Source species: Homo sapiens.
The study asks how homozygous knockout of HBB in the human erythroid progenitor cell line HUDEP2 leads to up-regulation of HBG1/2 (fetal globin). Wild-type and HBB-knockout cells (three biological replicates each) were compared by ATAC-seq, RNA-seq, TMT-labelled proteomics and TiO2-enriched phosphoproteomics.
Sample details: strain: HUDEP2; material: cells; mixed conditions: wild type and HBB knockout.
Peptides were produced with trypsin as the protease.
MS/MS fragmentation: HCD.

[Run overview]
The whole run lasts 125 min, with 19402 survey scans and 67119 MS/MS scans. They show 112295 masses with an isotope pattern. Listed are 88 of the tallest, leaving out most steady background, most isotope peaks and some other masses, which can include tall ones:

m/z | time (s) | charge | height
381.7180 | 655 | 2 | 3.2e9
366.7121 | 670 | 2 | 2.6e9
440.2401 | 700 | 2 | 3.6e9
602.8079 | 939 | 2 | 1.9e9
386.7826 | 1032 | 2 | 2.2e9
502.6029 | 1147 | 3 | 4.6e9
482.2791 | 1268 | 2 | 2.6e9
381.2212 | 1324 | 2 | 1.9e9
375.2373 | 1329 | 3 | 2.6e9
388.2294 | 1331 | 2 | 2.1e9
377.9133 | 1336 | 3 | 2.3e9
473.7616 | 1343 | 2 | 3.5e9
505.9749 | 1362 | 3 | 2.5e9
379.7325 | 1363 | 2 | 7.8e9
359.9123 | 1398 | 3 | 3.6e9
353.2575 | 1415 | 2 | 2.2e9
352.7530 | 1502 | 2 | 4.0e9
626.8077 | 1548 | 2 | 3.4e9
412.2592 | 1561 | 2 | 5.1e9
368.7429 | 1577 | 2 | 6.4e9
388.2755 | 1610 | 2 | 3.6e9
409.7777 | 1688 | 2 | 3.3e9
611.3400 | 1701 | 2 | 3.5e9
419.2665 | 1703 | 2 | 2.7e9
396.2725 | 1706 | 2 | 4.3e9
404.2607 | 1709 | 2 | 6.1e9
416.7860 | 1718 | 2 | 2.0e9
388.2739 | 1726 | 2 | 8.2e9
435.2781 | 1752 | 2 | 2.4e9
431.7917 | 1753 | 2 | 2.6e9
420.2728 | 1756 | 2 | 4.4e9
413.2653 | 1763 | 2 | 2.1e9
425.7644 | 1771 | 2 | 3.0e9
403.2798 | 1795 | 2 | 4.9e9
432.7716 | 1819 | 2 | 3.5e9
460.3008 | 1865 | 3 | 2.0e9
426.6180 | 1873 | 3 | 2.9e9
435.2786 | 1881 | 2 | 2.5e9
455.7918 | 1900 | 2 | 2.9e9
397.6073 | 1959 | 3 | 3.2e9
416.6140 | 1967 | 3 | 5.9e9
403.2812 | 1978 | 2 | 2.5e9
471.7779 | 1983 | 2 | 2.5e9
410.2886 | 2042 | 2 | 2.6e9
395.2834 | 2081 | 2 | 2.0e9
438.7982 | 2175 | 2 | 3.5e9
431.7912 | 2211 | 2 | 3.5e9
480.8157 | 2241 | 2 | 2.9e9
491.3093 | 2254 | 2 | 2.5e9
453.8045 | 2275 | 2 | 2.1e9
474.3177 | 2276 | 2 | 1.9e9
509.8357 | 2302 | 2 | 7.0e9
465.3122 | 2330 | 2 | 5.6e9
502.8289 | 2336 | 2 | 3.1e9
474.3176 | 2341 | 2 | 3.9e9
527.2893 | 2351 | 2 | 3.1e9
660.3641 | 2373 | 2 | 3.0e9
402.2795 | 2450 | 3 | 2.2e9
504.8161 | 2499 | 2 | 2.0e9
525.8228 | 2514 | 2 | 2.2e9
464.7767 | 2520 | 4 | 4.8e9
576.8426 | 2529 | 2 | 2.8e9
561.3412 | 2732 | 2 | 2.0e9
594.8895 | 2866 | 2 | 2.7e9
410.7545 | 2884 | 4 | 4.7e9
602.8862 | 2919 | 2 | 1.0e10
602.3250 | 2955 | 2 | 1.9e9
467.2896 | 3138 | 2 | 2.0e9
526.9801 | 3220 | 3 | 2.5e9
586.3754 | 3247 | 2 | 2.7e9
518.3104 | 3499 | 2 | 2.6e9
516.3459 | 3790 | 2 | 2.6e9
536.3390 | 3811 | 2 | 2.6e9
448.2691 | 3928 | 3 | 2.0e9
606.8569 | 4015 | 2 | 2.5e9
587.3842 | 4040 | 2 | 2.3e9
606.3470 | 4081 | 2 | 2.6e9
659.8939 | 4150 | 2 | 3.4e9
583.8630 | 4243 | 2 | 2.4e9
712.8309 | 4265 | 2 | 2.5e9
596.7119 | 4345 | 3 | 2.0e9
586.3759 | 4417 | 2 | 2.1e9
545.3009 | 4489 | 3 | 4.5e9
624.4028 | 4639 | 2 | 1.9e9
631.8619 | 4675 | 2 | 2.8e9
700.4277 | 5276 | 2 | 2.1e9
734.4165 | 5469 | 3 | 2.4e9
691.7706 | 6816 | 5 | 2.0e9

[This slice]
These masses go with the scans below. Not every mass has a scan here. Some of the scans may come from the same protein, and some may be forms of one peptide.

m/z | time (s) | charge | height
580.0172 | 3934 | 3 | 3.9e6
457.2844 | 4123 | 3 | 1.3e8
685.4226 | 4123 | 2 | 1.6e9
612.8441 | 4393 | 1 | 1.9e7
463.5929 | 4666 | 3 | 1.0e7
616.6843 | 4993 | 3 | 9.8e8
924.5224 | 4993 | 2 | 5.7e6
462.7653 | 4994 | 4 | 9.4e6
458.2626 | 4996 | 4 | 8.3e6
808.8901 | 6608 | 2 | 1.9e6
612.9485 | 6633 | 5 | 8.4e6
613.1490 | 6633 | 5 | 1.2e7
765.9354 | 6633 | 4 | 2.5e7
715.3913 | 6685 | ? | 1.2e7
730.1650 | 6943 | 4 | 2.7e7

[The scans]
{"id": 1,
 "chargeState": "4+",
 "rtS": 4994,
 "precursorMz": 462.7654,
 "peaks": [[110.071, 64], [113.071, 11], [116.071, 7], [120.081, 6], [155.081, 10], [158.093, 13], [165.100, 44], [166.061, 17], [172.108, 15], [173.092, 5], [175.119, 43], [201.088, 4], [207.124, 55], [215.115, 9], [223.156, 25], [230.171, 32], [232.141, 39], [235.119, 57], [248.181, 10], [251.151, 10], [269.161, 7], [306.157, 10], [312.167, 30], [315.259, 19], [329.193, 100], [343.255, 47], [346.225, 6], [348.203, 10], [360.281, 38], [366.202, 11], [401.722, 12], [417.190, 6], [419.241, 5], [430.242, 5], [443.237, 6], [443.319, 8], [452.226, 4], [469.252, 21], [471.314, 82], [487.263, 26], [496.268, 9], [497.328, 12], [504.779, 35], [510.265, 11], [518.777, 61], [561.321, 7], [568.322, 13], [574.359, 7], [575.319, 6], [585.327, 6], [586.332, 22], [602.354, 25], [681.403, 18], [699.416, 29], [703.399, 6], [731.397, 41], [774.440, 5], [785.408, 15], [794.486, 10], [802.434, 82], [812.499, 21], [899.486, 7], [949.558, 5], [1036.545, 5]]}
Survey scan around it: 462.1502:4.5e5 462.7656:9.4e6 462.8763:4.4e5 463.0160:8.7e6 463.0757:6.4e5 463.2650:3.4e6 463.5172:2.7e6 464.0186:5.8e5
Likeliest peptide: [TMT6plex]-LQMEAPHIIVGTPGR - very high
From: Eukaryotic initiation factor 4A-I (EIF4A1, P60842)
Interpreted peaks: 110.07 [immonium H], 155.08 [internal PG], 158.09 [y1-17], 165.10 [y3^2], 173.09 [internal EA-28], 175.12 [y1], 201.09 [internal EA], 207.12 [internal PH-28], 215.12 [y2-17], 223.16 [internal HI-28], 230.17 [whole tag], 232.14 [y2], 235.12 [internal PH], 251.15 [internal HI], 306.16 [internal APH], 312.17 [y3-17], 315.26 [a1], 329.19 [y3], 343.26 [b1], 348.20 [internal PHI], 419.24 [internal APHI], 430.24 [y4], 443.32 [a2], 469.25 [y5-18], 471.31 [b2], 487.26 [y5], 510.27 [b7-17^2], 518.78 [b7^2], 568.32 [y6-18], 574.36 [a3], 575.32 [b8^2], 585.33 [b3-17], 586.33 [y6], 602.35 [b3], 699.42 [y7], 703.40 [a4], 731.40 [b4], 774.44 [a5], 785.41 [b5-17], 794.49 [y8-18], 802.43 [b5], 812.50 [y8], 899.49 [b6], 949.56 [y9], 1036.55 [b7]

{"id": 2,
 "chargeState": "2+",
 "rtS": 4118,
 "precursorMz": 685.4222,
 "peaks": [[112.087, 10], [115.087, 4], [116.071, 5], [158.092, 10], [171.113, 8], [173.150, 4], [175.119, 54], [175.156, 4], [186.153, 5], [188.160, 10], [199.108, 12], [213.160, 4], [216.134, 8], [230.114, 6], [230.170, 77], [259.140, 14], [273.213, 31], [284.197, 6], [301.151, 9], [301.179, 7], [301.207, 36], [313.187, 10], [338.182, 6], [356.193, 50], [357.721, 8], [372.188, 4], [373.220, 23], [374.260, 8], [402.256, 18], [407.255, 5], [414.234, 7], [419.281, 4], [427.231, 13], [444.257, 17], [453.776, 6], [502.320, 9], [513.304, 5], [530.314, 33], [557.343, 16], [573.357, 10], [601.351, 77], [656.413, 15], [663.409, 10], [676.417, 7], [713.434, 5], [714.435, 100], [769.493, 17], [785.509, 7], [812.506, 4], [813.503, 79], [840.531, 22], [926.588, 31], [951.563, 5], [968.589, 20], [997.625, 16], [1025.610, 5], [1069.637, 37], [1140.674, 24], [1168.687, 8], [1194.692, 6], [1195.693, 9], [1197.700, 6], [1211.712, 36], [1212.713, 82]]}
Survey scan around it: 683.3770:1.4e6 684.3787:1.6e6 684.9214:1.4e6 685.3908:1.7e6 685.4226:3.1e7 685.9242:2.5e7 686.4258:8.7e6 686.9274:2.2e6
Likeliest peptide: [TMT6plex]-ATQALVLAPTR - very high
From: Eukaryotic initiation factor 4A-I (EIF4A1, P60842)
Interpreted peaks: 112.09 [immonium R-17], 158.09 [y1-17], 171.11 [internal PT-28], 175.12 [y1], 199.11 [internal PT], 213.16 [internal LV], 230.11 [internal TQ], 230.17 [whole tag], 259.14 [y2-17], 273.21 [a1], 284.20 [internal ALV], 301.15 [internal TQA], 301.21 [b1], 313.19 [internal QAL], 356.19 [y3-17], 373.22 [y3], 374.26 [a2], 402.26 [b2], 414.23 [internal TQAL], 427.23 [y4-17], 444.26 [y4], 502.32 [a3], 530.31 [b3], 557.34 [y5], 573.36 [a4], 601.35 [b4], 656.41 [y6], 676.42 [precursor-18^2], 714.44 [b5], 769.49 [y7], 785.51 [a6], 813.50 [b6], 840.53 [y8], 926.59 [b7], 951.56 [y9-17], 968.59 [y9], 997.63 [b8], 1069.64 [y10]

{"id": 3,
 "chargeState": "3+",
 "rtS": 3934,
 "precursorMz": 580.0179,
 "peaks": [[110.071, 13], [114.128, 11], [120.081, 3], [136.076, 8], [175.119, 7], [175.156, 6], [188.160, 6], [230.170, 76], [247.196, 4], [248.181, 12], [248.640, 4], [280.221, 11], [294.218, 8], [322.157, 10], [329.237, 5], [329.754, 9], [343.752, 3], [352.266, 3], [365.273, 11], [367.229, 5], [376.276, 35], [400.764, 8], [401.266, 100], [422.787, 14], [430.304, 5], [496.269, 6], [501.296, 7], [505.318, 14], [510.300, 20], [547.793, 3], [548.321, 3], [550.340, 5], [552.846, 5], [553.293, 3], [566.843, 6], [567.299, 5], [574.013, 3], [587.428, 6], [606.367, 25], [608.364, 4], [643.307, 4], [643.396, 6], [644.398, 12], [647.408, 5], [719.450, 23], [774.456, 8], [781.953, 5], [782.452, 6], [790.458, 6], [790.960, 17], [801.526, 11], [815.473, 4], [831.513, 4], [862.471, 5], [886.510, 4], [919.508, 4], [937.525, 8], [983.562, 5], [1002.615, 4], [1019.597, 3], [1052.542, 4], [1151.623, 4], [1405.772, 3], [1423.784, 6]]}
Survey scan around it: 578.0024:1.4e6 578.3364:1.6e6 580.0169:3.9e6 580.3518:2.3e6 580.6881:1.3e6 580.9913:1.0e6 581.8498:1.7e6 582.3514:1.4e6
Likeliest peptide: [TMT6plex]-K[TMT6plex]VDW[Dioxidation]LTEK[TMT6plex] - high
From: Eukaryotic initiation factor 4A-I (EIF4A1, P60842) (or a close relative)
Interpreted peaks: 230.17 [whole tag], 294.22 [b1^2], 343.75 [b2^2], 376.28 [y1], 401.27 [b3^2], 501.30 [b4-18^2], 505.32 [y2], 510.30 [b4^2], 566.84 [b5^2], 574.01 [precursor-18^3], 587.43 [b1], 606.37 [y3], 608.36 [b6-18^2], 719.45 [y4], 801.53 [b3], 919.51 [y5-18], 937.53 [y5], 1019.60 [b4], 1052.54 [y6], 1151.62 [y7]

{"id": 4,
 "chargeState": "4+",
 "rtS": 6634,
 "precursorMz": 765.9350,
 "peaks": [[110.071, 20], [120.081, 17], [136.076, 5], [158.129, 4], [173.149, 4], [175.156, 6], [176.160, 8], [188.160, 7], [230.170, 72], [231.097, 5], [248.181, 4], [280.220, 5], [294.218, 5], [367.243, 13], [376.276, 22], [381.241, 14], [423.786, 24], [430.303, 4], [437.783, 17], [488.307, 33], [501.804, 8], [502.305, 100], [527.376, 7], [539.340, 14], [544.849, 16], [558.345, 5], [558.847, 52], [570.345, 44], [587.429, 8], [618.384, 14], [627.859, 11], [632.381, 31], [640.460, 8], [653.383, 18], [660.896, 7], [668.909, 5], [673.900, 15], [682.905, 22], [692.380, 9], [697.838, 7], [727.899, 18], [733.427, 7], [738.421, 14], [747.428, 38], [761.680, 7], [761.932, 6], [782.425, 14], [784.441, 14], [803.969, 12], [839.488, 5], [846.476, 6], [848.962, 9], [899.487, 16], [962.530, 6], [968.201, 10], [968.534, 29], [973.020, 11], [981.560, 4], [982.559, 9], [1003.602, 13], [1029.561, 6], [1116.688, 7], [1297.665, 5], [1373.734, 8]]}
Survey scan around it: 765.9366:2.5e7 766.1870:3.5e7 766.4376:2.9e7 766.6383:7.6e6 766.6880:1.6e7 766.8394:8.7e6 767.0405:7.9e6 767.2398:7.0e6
Likeliest peptide: [+229.1629]-K[+229.1629]C[+71.0371]LELFTELAEDK[+229.1629]ENYK[+229.1629] - high
From: Heat shock protein HSP 90-alpha (HSP90AA1, P07900)
Interpreted peaks: 120.08 [immonium F], 136.08 [immonium Y], 230.17 [whole tag], 231.10 [internal TE], 294.22 [b1^2], 376.28 [y1], 381.24 [b2^2], 437.78 [b3^2], 502.31 [b4^2], 539.34 [y2], 558.85 [b5^2], 570.35 [y5^2], 587.43 [b1], 627.86 [y6^2], 632.38 [b6^2], 653.38 [y3], 673.90 [b7-18^2], 682.91 [b7^2], 692.38 [y7^2], 727.90 [y8^2], 738.42 [b8-18^2], 747.43 [b8^2], 761.68 [precursor-17^4], 761.93 [precursor-17^4 iso1], 782.43 [y4], 784.44 [y9^2], 803.97 [b9^2], 839.49 [b10^2], 848.96 [y10^2], 899.49 [y11^2], 973.02 [y12^2], 1003.60 [b4], 1029.56 [y13^2], 1116.69 [b5]

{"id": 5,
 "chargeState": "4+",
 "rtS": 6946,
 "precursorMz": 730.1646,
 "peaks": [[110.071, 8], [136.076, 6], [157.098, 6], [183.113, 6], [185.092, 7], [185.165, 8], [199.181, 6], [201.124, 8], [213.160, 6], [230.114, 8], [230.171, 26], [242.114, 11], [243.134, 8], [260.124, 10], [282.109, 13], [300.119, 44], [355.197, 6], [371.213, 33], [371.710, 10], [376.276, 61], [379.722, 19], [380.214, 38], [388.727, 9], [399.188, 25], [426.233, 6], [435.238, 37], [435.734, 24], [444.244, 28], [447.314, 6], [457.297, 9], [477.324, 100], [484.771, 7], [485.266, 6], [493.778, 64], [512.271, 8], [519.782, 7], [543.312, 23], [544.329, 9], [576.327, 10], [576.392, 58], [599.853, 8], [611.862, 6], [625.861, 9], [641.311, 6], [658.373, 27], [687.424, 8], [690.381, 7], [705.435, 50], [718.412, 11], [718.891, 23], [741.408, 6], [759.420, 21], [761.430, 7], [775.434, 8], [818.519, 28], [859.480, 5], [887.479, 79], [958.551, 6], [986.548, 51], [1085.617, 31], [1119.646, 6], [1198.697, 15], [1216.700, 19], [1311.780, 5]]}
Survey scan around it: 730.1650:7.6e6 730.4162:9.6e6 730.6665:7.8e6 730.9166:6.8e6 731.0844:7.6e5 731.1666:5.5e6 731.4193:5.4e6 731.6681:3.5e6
Likeliest peptide: [TMT6plex]-LNSNTQVVLLSATMPSDVLEVTK[TMT6plex] - very high
From: Eukaryotic initiation factor 4A-I (EIF4A1, P60842)
Interpreted peaks: 157.10 [internal PS-28], 183.11 [internal LS-18], 185.09 [internal PS], 185.17 [internal VL-28], 201.12 [internal LS], 213.16 [internal VL], 230.11 [internal TQ], 230.17 [whole tag], 242.11 [internal SAT-18], 243.13 [internal LE], 260.12 [internal SAT], 282.11 [internal PSD-18], 300.12 [internal PSD], 376.28 [y1], 399.19 [internal PSDV], 457.30 [b2], 477.32 [y2], 512.27 [internal PSDVL], 544.33 [b3], 576.39 [y3], 599.85 [y9-18^2], 641.31 [internal PSDVLE], 658.37 [b4], 687.42 [y4-18], 705.44 [y4], 741.41 [b5-18], 759.42 [b5], 818.52 [y5], 859.48 [a6], 887.48 [b6], 958.55 [a7], 986.55 [b7], 1085.62 [b8], 1119.65 [y8], 1198.70 [b9], 1216.70 [y9], 1311.78 [b10]

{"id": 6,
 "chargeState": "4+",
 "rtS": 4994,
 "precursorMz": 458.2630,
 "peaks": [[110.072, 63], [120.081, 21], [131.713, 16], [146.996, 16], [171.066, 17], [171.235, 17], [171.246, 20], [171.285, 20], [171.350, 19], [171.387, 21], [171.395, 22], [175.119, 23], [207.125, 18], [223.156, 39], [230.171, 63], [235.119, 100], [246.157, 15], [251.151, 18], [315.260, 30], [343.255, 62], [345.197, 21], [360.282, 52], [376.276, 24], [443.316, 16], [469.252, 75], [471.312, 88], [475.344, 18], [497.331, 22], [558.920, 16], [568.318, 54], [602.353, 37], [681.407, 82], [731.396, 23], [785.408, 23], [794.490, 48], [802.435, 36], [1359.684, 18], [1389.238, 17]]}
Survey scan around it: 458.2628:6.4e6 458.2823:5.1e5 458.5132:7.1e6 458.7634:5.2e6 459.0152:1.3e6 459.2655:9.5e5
Compared with scan 1, the neutral mass is about 18.01 Da lighter. Shared peaks include scan 1's b1, b2, b3, b4, b5 and y1. Moved by the same mass: scan 1's y5 to 469.25, y6 to 568.32, y7 to 681.41, y8 to 794.49.
Likeliest peptide: [TMT6plex]-LQMEAPHIIVGT[Dehydrated]PGR - high
From: Eukaryotic initiation factor 4A-I (EIF4A1, P60842)
Interpreted peaks: 110.07 [immonium H], 175.12 [y1], 207.13 [internal PH-28], 223.16 [internal HI-28], 230.17 [whole tag], 235.12 [internal PH], 251.15 [internal HI], 315.26 [a1], 343.26 [b1], 443.32 [a2], 469.25 [y5], 471.31 [b2], 568.32 [y6], 602.35 [b3], 681.41 [y7], 731.40 [b4], 785.41 [b5-17], 794.49 [y8], 802.44 [b5]

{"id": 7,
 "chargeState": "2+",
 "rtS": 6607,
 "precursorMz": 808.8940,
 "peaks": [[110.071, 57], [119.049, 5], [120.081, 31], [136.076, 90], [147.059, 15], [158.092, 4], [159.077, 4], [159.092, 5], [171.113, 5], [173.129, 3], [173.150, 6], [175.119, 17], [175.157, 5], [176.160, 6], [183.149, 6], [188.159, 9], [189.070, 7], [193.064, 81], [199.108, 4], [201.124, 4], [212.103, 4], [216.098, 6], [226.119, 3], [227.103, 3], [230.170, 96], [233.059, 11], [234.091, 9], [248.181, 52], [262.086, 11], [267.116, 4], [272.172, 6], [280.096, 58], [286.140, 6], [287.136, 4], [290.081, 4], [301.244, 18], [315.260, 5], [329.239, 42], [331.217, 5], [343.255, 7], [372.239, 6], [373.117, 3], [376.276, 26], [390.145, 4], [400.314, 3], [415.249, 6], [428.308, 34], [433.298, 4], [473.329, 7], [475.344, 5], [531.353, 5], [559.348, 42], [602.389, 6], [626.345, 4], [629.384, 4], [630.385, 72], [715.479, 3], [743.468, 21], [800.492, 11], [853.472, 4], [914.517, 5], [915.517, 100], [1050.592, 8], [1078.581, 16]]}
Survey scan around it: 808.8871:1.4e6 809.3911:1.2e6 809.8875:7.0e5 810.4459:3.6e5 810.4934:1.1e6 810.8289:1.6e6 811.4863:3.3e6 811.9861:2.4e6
Likeliest peptide: [+229.1629]-VVMALGDYMGASC[+71.0371] - high
From: Eukaryotic initiation factor 4A-I (EIF4A1, P60842)
Interpreted peaks: 136.08 [immonium Y], 159.08 [internal AS], 171.11 [internal LG], 189.07 [internal MG], 193.06 [y1], 216.10 [internal GAS], 230.17 [whole tag], 262.09 [y2-18], 280.10 [y2], 286.14 [internal LGD], 301.24 [a1], 329.24 [b1], 390.15 [y4-18], 400.31 [a2], 428.31 [b2], 531.35 [a3], 559.35 [b3], 602.39 [a4], 630.39 [b4], 715.48 [a5], 743.47 [b5], 800.49 [b6], 915.52 [b7], 1050.59 [a8], 1078.58 [b8]

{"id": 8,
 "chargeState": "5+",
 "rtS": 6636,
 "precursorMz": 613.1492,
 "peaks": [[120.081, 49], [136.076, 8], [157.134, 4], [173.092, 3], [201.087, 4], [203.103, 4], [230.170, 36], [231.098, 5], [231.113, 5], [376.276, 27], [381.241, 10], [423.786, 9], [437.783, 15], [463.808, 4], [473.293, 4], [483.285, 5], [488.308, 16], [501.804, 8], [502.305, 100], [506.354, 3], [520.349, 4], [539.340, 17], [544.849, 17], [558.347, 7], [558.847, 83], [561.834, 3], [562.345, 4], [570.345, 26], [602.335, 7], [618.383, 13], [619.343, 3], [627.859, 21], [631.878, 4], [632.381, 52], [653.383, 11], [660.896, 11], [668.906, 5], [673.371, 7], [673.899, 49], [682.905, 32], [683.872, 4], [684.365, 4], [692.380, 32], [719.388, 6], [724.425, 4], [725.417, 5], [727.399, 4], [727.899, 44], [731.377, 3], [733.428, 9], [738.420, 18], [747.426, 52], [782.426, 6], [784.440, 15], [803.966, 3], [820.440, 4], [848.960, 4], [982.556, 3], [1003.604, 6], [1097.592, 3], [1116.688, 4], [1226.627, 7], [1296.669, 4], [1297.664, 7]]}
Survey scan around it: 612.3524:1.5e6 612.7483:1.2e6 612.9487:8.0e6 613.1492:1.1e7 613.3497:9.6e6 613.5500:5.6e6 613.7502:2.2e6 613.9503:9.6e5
Likeliest peptide: [+229.1629]-K[+229.1629]C[+71.0371]LELFTELAEDK[+229.1629]ENYK[+229.1629] selected as M+1 - high
From: Heat shock protein HSP 90-alpha (HSP90AA1, P07900)
Interpreted peaks: 120.08 [immonium F], 136.08 [immonium Y], 173.09 [internal AE-28], 201.09 [internal AE], 203.10 [internal TE-28], 230.17 [whole tag], 231.10 [internal TE], 376.28 [y1], 381.24 [b2^2], 437.78 [b3^2], 473.29 [internal DK[+229.1629]], 502.31 [b4^2], 539.34 [y2], 558.85 [b5^2], 561.83 [y5-17^2], 570.35 [y5^2], 602.34 [internal EDK[+229.1629]], 619.34 [y6-17^2], 627.86 [y6^2], 632.38 [b6^2], 653.38 [y3], 673.37 [internal AEDK[+229.1629]], 673.90 [b7-18^2], 682.91 [b7^2], 683.87 [y7-17^2], 692.38 [y7^2], 719.39 [y8-17^2], 727.90 [y8^2], 731.38 [internal EDK[+229.1629]E], 738.42 [b8-18^2], 747.43 [b8^2], 782.43 [y4], 784.44 [y9^2], 803.97 [b9^2], 848.96 [y10^2], 1003.60 [b4], 1116.69 [b5]

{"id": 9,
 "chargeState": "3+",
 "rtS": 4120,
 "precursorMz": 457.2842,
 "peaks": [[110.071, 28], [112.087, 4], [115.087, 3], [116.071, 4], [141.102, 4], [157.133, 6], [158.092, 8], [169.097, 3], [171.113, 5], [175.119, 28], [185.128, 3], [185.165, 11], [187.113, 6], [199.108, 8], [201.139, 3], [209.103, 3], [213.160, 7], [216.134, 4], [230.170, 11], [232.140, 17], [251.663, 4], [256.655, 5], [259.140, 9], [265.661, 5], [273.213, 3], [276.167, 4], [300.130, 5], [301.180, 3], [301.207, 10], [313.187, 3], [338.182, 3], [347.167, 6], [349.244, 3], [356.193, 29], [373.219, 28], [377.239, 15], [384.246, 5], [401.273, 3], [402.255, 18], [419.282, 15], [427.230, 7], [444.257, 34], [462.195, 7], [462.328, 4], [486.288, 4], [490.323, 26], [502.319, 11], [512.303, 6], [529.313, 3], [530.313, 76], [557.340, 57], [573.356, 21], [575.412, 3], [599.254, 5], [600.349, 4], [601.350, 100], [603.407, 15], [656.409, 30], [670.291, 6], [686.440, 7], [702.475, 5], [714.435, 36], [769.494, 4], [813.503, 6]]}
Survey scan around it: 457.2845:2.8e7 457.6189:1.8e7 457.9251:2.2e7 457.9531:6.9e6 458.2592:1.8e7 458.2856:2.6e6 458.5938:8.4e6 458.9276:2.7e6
Same neutral mass as scan 2, in a different charge state and at about the same time. The peaks in common include scan 2's b5, b6, y1, y3, y4, y5, y6 and y7.
Likeliest peptide: [TMT6plex]-ATQALVLAPTR - very high
From: Eukaryotic initiation factor 4A-I (EIF4A1, P60842)
Interpreted peaks: 112.09 [immonium R-17], 141.10 [internal AP-28], 157.13 [internal AL-28], 158.09 [y1-17], 169.10 [internal AP], 171.11 [internal PT-28], 175.12 [y1], 185.13 [internal AL], 185.17 [internal LV-28], 187.11 [y3^2], 199.11 [internal PT], 213.16 [internal LV], 230.17 [whole tag], 259.14 [y2-17], 273.21 [a1], 276.17 [y2], 301.21 [b1], 313.19 [internal QAL], 356.19 [y3-17], 373.22 [y3], 384.25 [b2-18], 402.26 [b2], 427.23 [y4-17], 444.26 [y4], 502.32 [a3], 512.30 [b3-18], 530.31 [b3], 557.34 [y5], 573.36 [a4], 601.35 [b4], 656.41 [y6], 686.44 [a5], 714.44 [b5], 769.49 [y7], 813.50 [b6]
Likely also present: [TMT6plex]-FLIVAHDDGR/3 at m/z 457.93, with 232.14 [y2], 347.17 [y3], 462.20 [y4], 490.32 [b2], 599.25 [y5], 603.41 [b3], 670.29 [y6], 702.48 [b4]

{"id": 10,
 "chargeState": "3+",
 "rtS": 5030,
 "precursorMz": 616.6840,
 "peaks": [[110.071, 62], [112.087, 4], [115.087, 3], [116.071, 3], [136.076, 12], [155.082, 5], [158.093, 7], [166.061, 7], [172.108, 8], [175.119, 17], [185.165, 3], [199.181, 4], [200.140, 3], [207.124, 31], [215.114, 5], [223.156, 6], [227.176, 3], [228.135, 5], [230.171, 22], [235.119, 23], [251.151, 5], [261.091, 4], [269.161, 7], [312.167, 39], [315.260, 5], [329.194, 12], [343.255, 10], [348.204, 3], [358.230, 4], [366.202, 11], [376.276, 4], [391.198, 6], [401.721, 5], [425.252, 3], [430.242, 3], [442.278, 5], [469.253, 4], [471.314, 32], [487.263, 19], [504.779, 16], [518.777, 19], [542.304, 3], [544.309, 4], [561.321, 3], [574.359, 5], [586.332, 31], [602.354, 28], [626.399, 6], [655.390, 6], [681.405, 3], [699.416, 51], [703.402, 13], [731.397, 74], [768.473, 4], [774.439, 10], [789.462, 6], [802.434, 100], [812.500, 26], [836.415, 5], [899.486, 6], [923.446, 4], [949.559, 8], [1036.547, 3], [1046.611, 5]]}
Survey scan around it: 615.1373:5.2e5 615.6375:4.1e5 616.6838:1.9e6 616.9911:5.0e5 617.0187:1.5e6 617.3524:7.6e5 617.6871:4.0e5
The same neutral mass as scan 1, at another charge. Recurring here: that scan's y1, y3, y4, y5, y6, y7, y8 and y9.
Likeliest peptide: [TMT6plex]-LQMEAPHIIVGTPGR - very high
From: Eukaryotic initiation factor 4A-I (EIF4A1, P60842)
Interpreted peaks: 110.07 [immonium H], 112.09 [immonium R-17], 155.08 [internal PG], 158.09 [y1-17], 175.12 [y1], 199.18 [internal II-28], 207.12 [internal PH-28], 215.11 [y2-17], 223.16 [internal HI-28], 227.18 [internal II], 230.17 [whole tag], 235.12 [internal PH], 251.15 [internal HI], 261.09 [internal ME], 312.17 [y3-17], 315.26 [a1], 329.19 [y3], 343.26 [b1], 348.20 [internal PHI], 430.24 [y4], 469.25 [y5-18], 471.31 [b2], 487.26 [y5], 518.78 [b7^2], 574.36 [a3], 586.33 [y6], 602.35 [b3], 699.42 [y7], 703.40 [a4], 731.40 [b4], 774.44 [a5], 802.43 [b5], 812.50 [y8], 899.49 [b6], 949.56 [y9], 1036.55 [b7], 1046.61 [y10]

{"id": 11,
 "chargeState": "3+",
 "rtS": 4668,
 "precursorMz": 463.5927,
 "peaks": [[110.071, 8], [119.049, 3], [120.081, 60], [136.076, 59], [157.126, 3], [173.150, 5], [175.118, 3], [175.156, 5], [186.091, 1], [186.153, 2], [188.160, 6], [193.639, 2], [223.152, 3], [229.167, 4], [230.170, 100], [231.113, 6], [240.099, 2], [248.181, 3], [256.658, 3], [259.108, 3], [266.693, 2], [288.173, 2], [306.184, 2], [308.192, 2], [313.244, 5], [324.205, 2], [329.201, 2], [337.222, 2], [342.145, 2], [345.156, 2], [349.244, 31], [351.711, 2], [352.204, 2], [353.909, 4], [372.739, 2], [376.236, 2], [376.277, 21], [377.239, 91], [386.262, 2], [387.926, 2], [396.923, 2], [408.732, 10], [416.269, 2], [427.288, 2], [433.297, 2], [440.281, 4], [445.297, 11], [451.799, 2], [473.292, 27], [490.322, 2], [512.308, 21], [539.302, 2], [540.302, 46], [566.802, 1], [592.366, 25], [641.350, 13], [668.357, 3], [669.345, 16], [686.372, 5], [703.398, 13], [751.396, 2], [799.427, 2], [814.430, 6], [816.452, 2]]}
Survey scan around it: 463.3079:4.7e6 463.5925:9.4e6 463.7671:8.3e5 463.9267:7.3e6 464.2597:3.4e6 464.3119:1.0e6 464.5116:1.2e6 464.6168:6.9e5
Likeliest peptide: [TMT6plex]-FYEQFS[Dehydrated]K[TMT6plex] - high
From: Heat shock protein HSP 90-alpha (HSP90AA1, P07900)
Interpreted peaks: 120.08 [immonium F], 136.08 [immonium Y], 223.15 [y2^2], 230.17 [whole tag], 288.17 [y3-17^2], 345.16 [internal QFS[Dehydrated]], 349.24 [a1], 351.71 [y4-18^2], 352.20 [y4-17^2], 376.28 [y1], 377.24 [b1], 427.29 [y2-18], 445.30 [y2], 512.31 [a2], 540.30 [b2], 592.37 [y3], 641.35 [a3], 669.35 [b3], 703.40 [y4-17]

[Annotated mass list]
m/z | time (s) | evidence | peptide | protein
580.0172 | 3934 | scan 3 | [TMT6plex]-K[TMT6plex]VDW[Dioxidation]LTEK[TMT6plex] | EIF4A1 (or a close relative)
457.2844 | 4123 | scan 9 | [TMT6plex]-ATQALVLAPTR | EIF4A1
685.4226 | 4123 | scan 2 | [TMT6plex]-ATQALVLAPTR | EIF4A1
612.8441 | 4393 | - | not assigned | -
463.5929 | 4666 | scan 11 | [TMT6plex]-FYEQFS[Dehydrated]K[TMT6plex] | HSP90AA1
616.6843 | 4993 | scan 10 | [TMT6plex]-LQMEAPHIIVGTPGR | EIF4A1
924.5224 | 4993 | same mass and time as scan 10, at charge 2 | [TMT6plex]-LQMEAPHIIVGTPGR | EIF4A1
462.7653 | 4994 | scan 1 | [TMT6plex]-LQMEAPHIIVGTPGR | EIF4A1
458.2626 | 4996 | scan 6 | [TMT6plex]-LQMEAPHIIVGT[Dehydrated]PGR | EIF4A1
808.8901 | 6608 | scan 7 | [+229.1629]-VVMALGDYMGASC[+71.0371] | EIF4A1
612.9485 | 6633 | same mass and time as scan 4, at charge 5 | [+229.1629]-K[+229.1629]C[+71.0371]LELFTELAEDK[+229.1629]ENYK[+229.1629] | HSP90AA1
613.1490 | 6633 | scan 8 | [+229.1629]-K[+229.1629]C[+71.0371]LELFTELAEDK[+229.1629]ENYK[+229.1629] selected as M+1 | HSP90AA1
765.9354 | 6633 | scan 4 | [+229.1629]-K[+229.1629]C[+71.0371]LELFTELAEDK[+229.1629]ENYK[+229.1629] | HSP90AA1
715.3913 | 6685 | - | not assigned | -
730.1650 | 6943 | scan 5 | [TMT6plex]-LNSNTQVVLLSATMPSDVLEVTK[TMT6plex] | EIF4A1

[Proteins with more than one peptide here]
- Scans 1, 2, 3, 5, 6, 7, 9 and 10: 5 peptides of Eukaryotic initiation factor 4A-I (EIF4A1, P60842). These scans cover residues 100-110, 119-131, 147-161, 203-225 and 284-291 of its 406 residues. 1 of the peptides could also come from a close relative.
- Scans 4, 8 and 11: 2 peptides of Heat shock protein HSP 90-alpha (HSP90AA1, P07900). These scans cover residues 419-435 and 437-443 of its 732 residues.